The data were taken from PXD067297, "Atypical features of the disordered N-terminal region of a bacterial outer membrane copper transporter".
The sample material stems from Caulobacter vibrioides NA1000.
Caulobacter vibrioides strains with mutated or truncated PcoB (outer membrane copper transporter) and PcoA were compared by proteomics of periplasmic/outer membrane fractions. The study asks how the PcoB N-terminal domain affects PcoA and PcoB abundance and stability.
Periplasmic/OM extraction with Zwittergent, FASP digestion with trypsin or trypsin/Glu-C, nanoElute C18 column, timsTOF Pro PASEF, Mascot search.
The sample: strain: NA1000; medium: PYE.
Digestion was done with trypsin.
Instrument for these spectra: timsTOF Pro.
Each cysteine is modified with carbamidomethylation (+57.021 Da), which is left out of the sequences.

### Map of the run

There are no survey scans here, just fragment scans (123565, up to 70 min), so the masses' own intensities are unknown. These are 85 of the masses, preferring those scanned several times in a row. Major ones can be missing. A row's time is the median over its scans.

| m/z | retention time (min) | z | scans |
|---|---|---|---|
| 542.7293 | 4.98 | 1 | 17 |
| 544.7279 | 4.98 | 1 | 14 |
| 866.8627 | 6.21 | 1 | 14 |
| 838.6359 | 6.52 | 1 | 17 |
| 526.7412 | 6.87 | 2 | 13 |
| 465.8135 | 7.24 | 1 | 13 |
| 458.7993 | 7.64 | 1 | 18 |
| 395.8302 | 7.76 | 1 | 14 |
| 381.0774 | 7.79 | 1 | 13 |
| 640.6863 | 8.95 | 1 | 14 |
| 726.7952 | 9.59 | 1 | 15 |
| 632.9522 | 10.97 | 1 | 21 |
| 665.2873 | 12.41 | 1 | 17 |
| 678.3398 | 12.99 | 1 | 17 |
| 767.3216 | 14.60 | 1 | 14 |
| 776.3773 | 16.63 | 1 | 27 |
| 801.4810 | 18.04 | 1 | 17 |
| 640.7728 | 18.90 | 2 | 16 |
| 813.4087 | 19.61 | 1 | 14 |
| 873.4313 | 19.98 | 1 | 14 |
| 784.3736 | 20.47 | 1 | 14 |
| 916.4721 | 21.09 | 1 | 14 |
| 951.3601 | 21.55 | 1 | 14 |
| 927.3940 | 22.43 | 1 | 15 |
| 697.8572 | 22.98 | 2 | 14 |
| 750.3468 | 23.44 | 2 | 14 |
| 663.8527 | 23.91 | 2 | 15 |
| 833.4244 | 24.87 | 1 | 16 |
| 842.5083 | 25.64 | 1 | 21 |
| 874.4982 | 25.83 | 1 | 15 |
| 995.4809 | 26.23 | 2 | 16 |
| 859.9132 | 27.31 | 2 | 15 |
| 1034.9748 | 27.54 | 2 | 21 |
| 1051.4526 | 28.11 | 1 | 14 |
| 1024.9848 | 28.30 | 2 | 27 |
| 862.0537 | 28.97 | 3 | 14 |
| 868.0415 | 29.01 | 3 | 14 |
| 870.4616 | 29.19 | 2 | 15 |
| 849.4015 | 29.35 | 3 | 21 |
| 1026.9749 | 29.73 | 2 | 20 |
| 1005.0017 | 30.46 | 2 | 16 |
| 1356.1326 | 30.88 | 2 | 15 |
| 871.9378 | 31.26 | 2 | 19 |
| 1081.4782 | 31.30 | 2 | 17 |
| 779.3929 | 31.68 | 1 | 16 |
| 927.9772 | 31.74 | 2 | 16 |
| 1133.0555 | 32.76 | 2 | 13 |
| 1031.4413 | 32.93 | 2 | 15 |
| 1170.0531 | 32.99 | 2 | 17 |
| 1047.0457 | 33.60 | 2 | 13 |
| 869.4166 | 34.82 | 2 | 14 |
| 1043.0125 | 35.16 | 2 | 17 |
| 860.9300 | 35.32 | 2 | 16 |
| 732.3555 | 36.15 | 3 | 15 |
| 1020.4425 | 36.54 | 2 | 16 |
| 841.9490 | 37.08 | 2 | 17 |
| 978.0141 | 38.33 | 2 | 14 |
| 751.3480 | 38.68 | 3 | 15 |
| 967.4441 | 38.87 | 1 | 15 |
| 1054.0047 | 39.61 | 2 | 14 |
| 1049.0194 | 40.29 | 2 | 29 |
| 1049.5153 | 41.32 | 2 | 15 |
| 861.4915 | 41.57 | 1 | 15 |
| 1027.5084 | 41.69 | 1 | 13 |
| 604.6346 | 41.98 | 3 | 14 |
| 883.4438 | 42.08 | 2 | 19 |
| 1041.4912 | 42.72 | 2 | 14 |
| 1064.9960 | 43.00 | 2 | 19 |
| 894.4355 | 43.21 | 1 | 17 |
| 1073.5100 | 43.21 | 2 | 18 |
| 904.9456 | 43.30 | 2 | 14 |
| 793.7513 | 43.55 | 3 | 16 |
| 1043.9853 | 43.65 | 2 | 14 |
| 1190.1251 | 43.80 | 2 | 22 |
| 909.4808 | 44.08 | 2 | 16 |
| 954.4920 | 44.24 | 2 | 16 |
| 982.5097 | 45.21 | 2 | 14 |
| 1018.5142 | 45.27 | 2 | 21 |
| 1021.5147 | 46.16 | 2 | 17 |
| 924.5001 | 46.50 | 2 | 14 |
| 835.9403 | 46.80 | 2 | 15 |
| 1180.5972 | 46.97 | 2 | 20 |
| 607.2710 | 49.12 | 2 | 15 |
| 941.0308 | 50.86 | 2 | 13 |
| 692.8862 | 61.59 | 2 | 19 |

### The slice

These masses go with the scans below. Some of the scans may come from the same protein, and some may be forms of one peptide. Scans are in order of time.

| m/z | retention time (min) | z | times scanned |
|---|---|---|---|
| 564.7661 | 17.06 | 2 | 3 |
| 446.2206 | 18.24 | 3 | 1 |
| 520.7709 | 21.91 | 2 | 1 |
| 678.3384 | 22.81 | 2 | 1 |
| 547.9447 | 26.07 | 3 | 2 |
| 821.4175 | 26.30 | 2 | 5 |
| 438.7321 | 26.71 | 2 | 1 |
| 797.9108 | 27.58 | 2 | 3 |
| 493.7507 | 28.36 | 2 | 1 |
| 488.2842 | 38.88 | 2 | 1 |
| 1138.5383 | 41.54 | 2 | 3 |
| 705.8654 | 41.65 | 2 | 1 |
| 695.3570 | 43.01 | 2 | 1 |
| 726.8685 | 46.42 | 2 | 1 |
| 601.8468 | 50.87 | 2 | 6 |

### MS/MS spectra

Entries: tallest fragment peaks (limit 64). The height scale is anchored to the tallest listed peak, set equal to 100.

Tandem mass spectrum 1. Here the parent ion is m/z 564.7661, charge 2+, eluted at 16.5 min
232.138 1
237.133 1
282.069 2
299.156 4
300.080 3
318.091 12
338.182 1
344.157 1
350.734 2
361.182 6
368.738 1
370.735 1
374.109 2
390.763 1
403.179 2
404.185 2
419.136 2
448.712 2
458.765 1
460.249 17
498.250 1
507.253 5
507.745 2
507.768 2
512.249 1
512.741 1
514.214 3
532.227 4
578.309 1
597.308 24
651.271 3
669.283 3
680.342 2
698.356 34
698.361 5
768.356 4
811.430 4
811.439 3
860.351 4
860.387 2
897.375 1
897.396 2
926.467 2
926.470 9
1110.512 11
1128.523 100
Peak labels:
  232.138 y2
  361.182 y3
  460.249 y4
  597.308 y5
  299.156 y5^2+
  698.356 y6
  811.439 y7
  926.470 y8
  507.253 y9^2+
  318.091 b3
  532.227 b5
  669.283 b6
  768.356 b7
  897.396 b8
  344.157 y3-NH3
  680.342 y6-H2O
  498.250 y9-H2O^2+
  300.080 b3-H2O
  514.214 b5-H2O
  651.271 b6-H2O
  1128.523 p
  237.133 HV internal
  338.182 THV internal
Proposed sequence: DSDITHVEGR
How sure: 0.99
Source protein: Ribosome-binding ATPase YchF (ychF, A0A0H3C709)

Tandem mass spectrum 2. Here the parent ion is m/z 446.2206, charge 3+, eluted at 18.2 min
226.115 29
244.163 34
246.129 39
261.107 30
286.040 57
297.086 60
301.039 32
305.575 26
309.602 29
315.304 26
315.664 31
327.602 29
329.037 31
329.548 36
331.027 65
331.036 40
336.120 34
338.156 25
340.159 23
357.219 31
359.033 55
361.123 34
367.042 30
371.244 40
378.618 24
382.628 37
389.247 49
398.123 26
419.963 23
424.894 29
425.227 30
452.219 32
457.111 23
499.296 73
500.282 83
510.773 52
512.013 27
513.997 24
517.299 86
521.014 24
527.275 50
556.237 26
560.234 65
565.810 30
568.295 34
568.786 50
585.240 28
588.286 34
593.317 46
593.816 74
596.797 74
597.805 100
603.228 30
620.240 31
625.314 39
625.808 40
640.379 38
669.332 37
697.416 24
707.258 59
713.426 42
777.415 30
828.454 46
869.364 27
Peak labels:
  389.247 y3
  517.299 y4
  777.415 y6
  510.773 y8^2+
  568.295 y9^2+
  596.797 y10^2+
  625.314 y11^2+
  560.234 b6
  707.258 b7
  371.244 y3-H2O
  499.296 y4-H2O
  500.282 y4-NH3
  713.426 y6-CH4SO
  828.454 y7-CH4SO
  588.286 y10-NH3^2+
Proposed sequence: SGGDKDM(+15.99)IQTLR
How sure: 0.99
Source protein: Ribosome-binding ATPase YchF (ychF, A0A0H3C709)

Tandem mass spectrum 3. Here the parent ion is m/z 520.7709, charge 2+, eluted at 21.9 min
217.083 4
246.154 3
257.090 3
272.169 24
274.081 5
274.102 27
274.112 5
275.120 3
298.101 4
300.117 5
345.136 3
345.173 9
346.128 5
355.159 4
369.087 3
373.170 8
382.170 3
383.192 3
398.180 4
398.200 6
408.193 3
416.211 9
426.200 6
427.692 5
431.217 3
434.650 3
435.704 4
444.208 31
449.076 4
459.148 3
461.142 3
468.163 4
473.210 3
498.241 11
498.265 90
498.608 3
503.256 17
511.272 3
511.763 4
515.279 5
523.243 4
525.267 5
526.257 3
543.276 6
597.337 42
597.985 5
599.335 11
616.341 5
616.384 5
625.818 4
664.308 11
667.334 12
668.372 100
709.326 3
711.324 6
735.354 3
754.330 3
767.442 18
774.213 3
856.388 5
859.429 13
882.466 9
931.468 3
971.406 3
Peak labels:
  272.169 y2
  498.265 y4
  597.337 y5
  668.372 y6
  767.442 y7
  882.466 y8
  274.102 b3
  373.170 b4
  444.208 b5
  543.276 b6
  355.159 b4-H2O
  426.200 b5-H2O
  525.267 b6-H2O
  416.211 a5
  515.279 a6
  511.763 p-H2O^2+
Proposed sequence: TGDVAVPEPR
How sure: 0.99
Source protein: Ribosome-binding ATPase YchF (ychF, A0A0H3C709)

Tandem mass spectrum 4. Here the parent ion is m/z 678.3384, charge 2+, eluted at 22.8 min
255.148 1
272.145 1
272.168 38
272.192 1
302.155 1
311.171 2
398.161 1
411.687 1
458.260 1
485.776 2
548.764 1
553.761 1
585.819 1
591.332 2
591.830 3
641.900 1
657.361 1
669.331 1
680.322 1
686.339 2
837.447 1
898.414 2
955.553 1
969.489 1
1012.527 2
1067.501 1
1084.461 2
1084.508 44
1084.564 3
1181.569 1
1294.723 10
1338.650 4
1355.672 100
Peak labels:
  272.168 y2
  686.339 y6
  898.414 y8
  302.155 b3
  458.260 b4
  969.489 b9
  1084.508 b10
  1181.569 b11
  255.148 y2-NH3
  1067.501 b10-NH3
  669.331 p-H2O^2+
  1355.672 p
Proposed sequence: LMGRPDLADDPR
How sure: 0.99
Source protein: CoA-transferase family III protein (CCNA_03677, A0A0H3CE04)

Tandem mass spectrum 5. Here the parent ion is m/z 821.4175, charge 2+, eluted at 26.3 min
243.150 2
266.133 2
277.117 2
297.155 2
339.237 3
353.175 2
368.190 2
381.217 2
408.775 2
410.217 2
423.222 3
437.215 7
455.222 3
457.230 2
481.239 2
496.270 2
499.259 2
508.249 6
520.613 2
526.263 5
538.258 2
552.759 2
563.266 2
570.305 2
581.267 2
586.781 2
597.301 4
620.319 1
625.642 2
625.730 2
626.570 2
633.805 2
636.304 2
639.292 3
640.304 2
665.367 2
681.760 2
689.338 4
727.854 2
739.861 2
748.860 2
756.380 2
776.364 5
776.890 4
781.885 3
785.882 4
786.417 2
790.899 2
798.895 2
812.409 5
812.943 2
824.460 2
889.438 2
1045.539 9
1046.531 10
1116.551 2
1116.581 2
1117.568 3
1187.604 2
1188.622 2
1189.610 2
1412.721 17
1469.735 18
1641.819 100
Peak labels:
  423.222 y3
  538.258 y4
  639.292 y5
  776.364 y6
  889.438 y7
  1045.539 y9
  1116.581 y10
  1187.604 y11
  1412.721 y13
  1469.735 y14
  785.882 y15^2+
  455.222 b5
  526.263 b6
  597.301 b7
  776.890 y15-H2O^2+
  437.215 b5-H2O
  508.249 b6-H2O
  636.304 b8-H2O
  739.861 b15-NH3^2+
  812.409 p-H2O^2+
  1641.819 p
  297.155 PQA internal
  368.190 PQAA internal
Proposed sequence: ATGPQAAGVIHTDFEK
How sure: 0.99
Source protein: Ribosome-binding ATPase YchF (ychF, A0A0H3C709)

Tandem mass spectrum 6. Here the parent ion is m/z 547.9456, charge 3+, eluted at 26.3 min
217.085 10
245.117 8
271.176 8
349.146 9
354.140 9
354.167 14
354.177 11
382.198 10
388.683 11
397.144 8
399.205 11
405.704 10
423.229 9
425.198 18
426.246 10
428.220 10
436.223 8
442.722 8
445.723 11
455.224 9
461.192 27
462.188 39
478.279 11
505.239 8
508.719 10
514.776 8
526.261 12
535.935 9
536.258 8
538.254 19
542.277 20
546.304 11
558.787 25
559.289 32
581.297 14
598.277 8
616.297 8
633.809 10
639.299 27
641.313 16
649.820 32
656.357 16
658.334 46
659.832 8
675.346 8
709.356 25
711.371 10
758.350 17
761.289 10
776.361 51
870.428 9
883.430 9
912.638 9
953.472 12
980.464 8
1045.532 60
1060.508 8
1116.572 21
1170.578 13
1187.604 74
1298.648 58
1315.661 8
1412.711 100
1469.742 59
Same neutral mass as scan 5, at another charge and at about the same time. Shared peaks include that scan's y4, y5, y6, y9, y10, y11, y13 and y14.
Peak labels:
  423.229 y3
  538.254 y4
  639.299 y5
  776.361 y6
  388.683 y6^2+
  1045.532 y9
  1116.572 y10
  558.787 y10^2+
  1187.604 y11
  1315.661 y12
  658.334 y12^2+
  1412.711 y13
  1469.742 y14
  455.224 b5
  526.261 b6
  758.350 y6-H2O
  436.223 y7-H2O^2+
  1170.578 y11-NH3
  1298.648 y12-NH3
  649.820 y12-NH3^2+
  542.277 p-NH3^3+
  354.140 HTD internal
  354.177 GPQA internal
  559.289 y10^2+ M+1
Proposed sequence: ATGPQAAGVIHTDFEK
How sure: 0.99
Source protein: Ribosome-binding ATPase YchF (ychF, A0A0H3C709)

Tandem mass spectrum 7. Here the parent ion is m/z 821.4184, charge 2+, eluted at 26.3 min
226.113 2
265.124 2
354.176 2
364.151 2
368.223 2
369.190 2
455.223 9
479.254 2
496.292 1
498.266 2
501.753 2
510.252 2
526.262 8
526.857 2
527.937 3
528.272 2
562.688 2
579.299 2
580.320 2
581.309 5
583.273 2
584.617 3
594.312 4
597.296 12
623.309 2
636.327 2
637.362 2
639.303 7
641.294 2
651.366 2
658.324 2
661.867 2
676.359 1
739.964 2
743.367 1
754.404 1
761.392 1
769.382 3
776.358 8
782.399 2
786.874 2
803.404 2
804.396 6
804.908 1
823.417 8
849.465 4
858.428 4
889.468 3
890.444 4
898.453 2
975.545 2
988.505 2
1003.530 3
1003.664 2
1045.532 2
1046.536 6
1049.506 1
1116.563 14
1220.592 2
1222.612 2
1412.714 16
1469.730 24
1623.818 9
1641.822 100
The same precursor as scan 5 and at about the same time. The peaks in common include that scan's b6, b7, y5, y6, y9, y10, y13 and y14.
Peak labels:
  639.303 y5
  776.358 y6
  988.505 y8
  1045.532 y9
  1116.563 y10
  594.312 y11^2+
  658.324 y12^2+
  1412.714 y13
  1469.730 y14
  455.223 b5
  526.262 b6
  597.296 b7
  1003.530 b11
  498.266 a6
  1641.822 p
  354.176 GPQA internal
  364.151 TDF internal
Proposed sequence: ATGPQAAGVIHTDFEK
How sure: 0.99
Source protein: Ribosome-binding ATPase YchF (ychF, A0A0H3C709)

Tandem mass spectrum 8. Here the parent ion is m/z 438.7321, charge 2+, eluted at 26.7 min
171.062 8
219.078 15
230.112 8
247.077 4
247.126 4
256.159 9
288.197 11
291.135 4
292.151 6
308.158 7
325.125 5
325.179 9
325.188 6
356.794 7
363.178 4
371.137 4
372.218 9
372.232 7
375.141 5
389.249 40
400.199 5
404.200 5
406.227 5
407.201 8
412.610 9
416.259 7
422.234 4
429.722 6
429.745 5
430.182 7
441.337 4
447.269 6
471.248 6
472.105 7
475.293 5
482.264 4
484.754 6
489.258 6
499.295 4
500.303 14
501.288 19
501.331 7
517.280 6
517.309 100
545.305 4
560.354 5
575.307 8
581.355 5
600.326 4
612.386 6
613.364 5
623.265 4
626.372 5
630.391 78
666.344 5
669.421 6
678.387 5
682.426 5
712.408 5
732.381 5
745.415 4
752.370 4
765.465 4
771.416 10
Peak labels:
  389.249 y3
  517.309 y4
  630.391 y5
  247.077 b2
  372.218 y3-NH3
  499.295 y4-H2O
  612.386 y5-H2O
  613.364 y5-NH3
  219.078 a2
  429.722 p-H2O^2+
  230.112 QT internal
Proposed sequence: DMIQTLR
How sure: 0.75
Source protein: Ribosome-binding ATPase YchF (ychF, A0A0H3C709), if the peptide is right

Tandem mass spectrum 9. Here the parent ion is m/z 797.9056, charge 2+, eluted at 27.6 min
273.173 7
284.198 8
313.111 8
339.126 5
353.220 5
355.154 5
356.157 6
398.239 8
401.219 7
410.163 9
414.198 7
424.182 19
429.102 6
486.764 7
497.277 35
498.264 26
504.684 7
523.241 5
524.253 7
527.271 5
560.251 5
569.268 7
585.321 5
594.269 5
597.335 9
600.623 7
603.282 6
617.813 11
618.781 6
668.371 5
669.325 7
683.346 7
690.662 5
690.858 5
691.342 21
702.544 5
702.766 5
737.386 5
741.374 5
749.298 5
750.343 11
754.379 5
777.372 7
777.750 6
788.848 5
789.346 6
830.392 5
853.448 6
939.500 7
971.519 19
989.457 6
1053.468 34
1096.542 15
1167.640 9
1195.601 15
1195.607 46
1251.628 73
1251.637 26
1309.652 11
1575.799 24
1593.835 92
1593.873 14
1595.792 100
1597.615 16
Compared with scan 3, this peptide measures about 554.27 Da heavier. The peaks in common include that scan's y4, y5 and y6.
Peak labels:
  401.219 y3
  498.264 y4
  597.335 y5
  668.371 y6
  939.500 y9
  1251.637 y12
  617.813 y12-NH3^2+
Proposed sequence: TIEPNTGDVAVPEPR
How sure: 0.85
Source protein: Ribosome-binding ATPase YchF (ychF, A0A0H3C709)

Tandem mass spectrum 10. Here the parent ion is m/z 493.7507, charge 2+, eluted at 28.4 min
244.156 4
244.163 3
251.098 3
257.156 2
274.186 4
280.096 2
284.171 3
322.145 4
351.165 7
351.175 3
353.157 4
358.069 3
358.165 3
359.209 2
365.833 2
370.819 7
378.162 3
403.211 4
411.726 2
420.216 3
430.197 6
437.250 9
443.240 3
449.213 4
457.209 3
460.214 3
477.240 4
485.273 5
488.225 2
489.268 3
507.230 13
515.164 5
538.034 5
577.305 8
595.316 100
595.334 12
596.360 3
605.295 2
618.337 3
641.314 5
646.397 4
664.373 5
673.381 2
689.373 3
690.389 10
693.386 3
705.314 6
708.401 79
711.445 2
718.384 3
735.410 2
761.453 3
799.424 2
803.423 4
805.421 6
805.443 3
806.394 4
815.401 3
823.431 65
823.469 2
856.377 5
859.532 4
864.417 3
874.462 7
Peak labels:
  274.186 y2
  437.250 y3
  595.316 y5
  708.401 y6
  823.431 y7
  257.156 y2-NH3
  477.240 y4-NH3
  577.305 y5-H2O
  690.389 y6-H2O
  805.421 y7-H2O
  806.394 y7-NH3
  403.211 y7-H2O^2+
  251.098 a2
Proposed sequence: YDLTGYVR
How sure: 0.99
Source protein: CoA-transferase family III protein (CCNA_03677, A0A0H3CE04)

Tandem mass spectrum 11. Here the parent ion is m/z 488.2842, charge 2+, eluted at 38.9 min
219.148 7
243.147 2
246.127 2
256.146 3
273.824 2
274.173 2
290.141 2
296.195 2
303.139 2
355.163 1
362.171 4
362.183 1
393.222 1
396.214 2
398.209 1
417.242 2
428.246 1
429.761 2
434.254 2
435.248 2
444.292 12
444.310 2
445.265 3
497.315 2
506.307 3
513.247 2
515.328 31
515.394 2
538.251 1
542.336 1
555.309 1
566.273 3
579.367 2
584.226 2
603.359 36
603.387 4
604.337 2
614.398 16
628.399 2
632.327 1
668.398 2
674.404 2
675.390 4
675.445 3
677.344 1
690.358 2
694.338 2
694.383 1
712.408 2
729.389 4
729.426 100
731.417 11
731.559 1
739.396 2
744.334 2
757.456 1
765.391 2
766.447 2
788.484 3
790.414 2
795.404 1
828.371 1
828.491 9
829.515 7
Peak labels:
  444.292 y4
  515.328 y5
  614.398 y6
  729.426 y7
  828.491 y8
  362.171 b3
  219.148 a2
Proposed sequence: FVDVAGLVR
How sure: 0.99
Source protein: Ribosome-binding ATPase YchF (ychF, A0A0H3C709)

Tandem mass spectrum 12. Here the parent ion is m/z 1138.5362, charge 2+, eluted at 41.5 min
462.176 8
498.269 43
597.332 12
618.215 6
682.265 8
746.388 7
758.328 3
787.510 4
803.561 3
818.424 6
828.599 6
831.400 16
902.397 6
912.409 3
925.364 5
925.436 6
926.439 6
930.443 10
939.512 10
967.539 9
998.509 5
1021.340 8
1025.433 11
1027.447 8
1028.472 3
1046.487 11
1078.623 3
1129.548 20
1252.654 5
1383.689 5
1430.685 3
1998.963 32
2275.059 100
Peak labels:
  498.269 y4
  597.332 y5
  1998.963 y18
  682.265 b5
  1025.433 b8
  1129.548 p-H2O^2+
Proposed sequence: NYPFCTIEPNTGDVAVPEPR
How sure: 0.85
Source protein: Ribosome-binding ATPase YchF (ychF, A0A0H3C709)

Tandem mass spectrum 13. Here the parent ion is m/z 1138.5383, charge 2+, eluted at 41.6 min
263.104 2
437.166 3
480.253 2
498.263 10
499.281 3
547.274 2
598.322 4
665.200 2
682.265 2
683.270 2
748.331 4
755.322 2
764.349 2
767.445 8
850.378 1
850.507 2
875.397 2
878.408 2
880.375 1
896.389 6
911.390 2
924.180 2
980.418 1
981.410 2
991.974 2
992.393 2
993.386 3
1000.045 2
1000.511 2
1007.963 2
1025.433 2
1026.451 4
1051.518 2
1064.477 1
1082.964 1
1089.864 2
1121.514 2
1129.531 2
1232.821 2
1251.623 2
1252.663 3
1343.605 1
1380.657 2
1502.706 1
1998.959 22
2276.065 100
The same precursor as scan 12 and at about the same time. Recurring here: that scan's b5, b8, y4 and y18.
Peak labels:
  498.263 y4
  767.445 y7
  1251.623 y12
  1380.657 y13
  1998.959 y18
  682.265 b5
  896.389 b7
  1025.433 b8
  480.253 y4-H2O
  1129.531 p-H2O^2+
  748.331 PFCTIE internal
Proposed sequence: NYPFCTIEPNTGDVAVPEPR
How sure: 0.90
Source protein: Ribosome-binding ATPase YchF (ychF, A0A0H3C709)

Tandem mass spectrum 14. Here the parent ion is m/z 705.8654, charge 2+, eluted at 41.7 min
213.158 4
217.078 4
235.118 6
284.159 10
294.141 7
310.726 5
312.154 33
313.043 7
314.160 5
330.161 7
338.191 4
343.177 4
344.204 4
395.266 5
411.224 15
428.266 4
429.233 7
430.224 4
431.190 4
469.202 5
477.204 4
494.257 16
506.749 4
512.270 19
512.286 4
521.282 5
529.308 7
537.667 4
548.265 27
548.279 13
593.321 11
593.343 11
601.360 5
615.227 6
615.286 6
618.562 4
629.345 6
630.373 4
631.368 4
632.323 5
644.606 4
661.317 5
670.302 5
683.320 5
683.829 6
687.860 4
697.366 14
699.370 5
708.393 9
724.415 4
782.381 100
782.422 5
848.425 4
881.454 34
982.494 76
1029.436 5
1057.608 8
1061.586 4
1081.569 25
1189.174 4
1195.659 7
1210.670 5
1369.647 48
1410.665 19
Peak labels:
  548.265 y5
  782.381 y7
  881.454 y8
  982.494 y9
  1081.569 y10
  217.078 b2
  330.161 b3
  429.233 b4
  629.345 b6
  312.154 b3-H2O
  411.224 b4-H2O
  512.270 b5-H2O
  708.393 b7-H2O
  521.282 b10-H2O^2+
  697.366 p-NH3^2+
  213.158 IV internal
  235.118 PH internal
Proposed sequence: ESIVTVPHPVFGE
How sure: 0.99
Source protein: CoA-transferase family III protein (CCNA_03677, A0A0H3CE04)

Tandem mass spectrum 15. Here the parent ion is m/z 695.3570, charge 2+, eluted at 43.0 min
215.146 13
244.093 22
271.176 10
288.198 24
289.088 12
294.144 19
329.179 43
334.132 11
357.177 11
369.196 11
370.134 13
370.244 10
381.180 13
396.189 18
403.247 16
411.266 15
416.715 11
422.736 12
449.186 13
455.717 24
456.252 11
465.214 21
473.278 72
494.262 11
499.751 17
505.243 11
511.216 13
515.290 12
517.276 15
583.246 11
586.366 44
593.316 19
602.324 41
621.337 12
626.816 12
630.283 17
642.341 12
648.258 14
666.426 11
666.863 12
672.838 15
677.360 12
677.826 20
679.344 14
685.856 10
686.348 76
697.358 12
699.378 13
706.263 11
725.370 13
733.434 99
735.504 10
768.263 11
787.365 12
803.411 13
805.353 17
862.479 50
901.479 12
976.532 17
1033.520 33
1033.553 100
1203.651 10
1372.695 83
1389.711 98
Peak labels:
  288.198 y2
  473.278 y4
  586.366 y5
  733.434 y6
  862.479 y7
  976.532 y8
  1033.553 y9
  517.276 y9^2+
  1203.651 y11
  602.324 y11^2+
  244.093 b3
  357.177 b4
  271.176 y2-NH3
  456.252 y4-NH3
  396.189 b5-H2O
  511.216 b6-NH3
  686.348 p-H2O^2+
  1389.711 p
Proposed sequence: GEGLGNQ(+0.98)FLANIR
How sure: 0.99
Source protein: Ribosome-binding ATPase YchF (ychF, A0A0H3C709)

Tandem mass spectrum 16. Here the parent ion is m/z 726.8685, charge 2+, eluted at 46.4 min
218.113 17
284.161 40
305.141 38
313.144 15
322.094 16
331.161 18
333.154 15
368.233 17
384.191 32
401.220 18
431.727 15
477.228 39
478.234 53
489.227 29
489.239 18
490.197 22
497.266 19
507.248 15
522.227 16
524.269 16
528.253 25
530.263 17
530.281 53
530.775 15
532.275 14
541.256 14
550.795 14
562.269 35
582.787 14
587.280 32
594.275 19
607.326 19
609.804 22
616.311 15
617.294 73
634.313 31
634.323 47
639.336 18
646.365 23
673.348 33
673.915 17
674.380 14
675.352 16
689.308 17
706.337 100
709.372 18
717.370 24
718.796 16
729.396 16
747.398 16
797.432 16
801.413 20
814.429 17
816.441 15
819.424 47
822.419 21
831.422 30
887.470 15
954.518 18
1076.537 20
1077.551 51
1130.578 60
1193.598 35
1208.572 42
Peak labels:
  218.113 y2
  305.141 y3
  477.228 y5
  706.337 y7
  819.424 y8
  634.323 b6
  747.398 b7
  1077.551 b10
  587.280 y6-H2O
  689.308 y7-NH3
  801.413 y8-H2O
  284.161 b3-H2O
  616.311 b6-H2O
  617.294 b6-NH3
  729.396 b7-H2O
  831.422 b8-NH3
  1130.578 b11-H2O
  331.161 TQT internal
  333.154 FNA internal
Proposed sequence: STLFNALTQTASAQ
How sure: 0.90
Source protein: Ribosome-binding ATPase YchF (ychF, A0A0H3C709)

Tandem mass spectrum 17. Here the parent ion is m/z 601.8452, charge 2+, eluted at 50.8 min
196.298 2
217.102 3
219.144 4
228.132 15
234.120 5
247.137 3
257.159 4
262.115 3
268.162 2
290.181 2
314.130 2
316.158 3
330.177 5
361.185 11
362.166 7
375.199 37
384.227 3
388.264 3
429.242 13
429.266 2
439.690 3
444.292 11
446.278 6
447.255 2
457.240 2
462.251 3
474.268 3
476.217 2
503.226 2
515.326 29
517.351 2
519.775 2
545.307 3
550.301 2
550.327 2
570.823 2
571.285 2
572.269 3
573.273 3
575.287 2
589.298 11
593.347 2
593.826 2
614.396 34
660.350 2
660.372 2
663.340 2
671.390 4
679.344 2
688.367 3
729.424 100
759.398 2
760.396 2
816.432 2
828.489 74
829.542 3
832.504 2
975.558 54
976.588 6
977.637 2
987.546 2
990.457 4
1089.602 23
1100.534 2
Compared with scan 11, this peptide measures about 227.12 Da heavier. Recurring here: scan 11's y4, y5, y6, y7 and y8. Shifted by that mass: scan 11's b3 to 589.298 (b5 here).
Peak labels:
  444.292 y4
  515.326 y5
  614.396 y6
  729.424 y7
  828.489 y8
  975.558 y9
  1089.602 y10
  545.307 y10^2+
  228.132 b2
  375.199 b3
  474.268 b4
  589.298 b5
  688.367 b6
  759.398 b7
  816.432 b8
  257.159 y2-NH3
  457.240 b4-NH3
  571.285 b5-H2O
  572.269 b5-NH3
  660.372 a6
  361.185 NFV internal
Proposed sequence: INFVDVAGLVR
How sure: 0.99
Source protein: Ribosome-binding ATPase YchF (ychF, A0A0H3C709)

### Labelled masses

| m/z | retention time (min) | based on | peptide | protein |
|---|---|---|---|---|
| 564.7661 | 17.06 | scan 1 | DSDITHVEGR | ychF |
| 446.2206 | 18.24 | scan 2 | SGGDKDM(+15.99)IQTLR | ychF |
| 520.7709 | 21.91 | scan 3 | TGDVAVPEPR | ychF |
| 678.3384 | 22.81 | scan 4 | LMGRPDLADDPR | CoA-transferase family III protein (A0A0H3CE04) |
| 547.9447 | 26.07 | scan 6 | ATGPQAAGVIHTDFEK | ychF |
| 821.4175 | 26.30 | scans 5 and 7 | ATGPQAAGVIHTDFEK | ychF |
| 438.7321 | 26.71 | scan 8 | DMIQTLR (uncertain) | ychF, if the peptide is right |
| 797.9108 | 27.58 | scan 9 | TIEPNTGDVAVPEPR | ychF |
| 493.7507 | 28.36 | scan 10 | YDLTGYVR | CoA-transferase family III protein (A0A0H3CE04) |
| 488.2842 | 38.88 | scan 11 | FVDVAGLVR | ychF |
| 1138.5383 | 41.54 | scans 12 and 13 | NYPFCTIEPNTGDVAVPEPR | ychF |
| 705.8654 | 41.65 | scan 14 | ESIVTVPHPVFGE | CoA-transferase family III protein (A0A0H3CE04) |
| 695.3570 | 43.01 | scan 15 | GEGLGNQ(+0.98)FLANIR | ychF |
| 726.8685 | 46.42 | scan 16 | STLFNALTQTASAQ | ychF |
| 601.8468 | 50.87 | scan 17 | INFVDVAGLVR | ychF |

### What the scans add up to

- Scans 1, 2, 3, 5, 6, 7, 9, 11, 12, 13, 15, 16 and 17: 10 peptides of Ribosome-binding ATPase YchF (ychF, A0A0H3C709). These scans cover residues 16-29, 32-51, 69-79, 84-96, 110-119, 154-165 and 302-317 of its 366 residues. Scan 8 may belong here too.
- Scans 4, 10 and 14: 3 peptides of CoA-transferase family III protein (CCNA_03677, A0A0H3CE04). These scans cover residues 220-227, 267-278 and 338-350 of its 403 residues.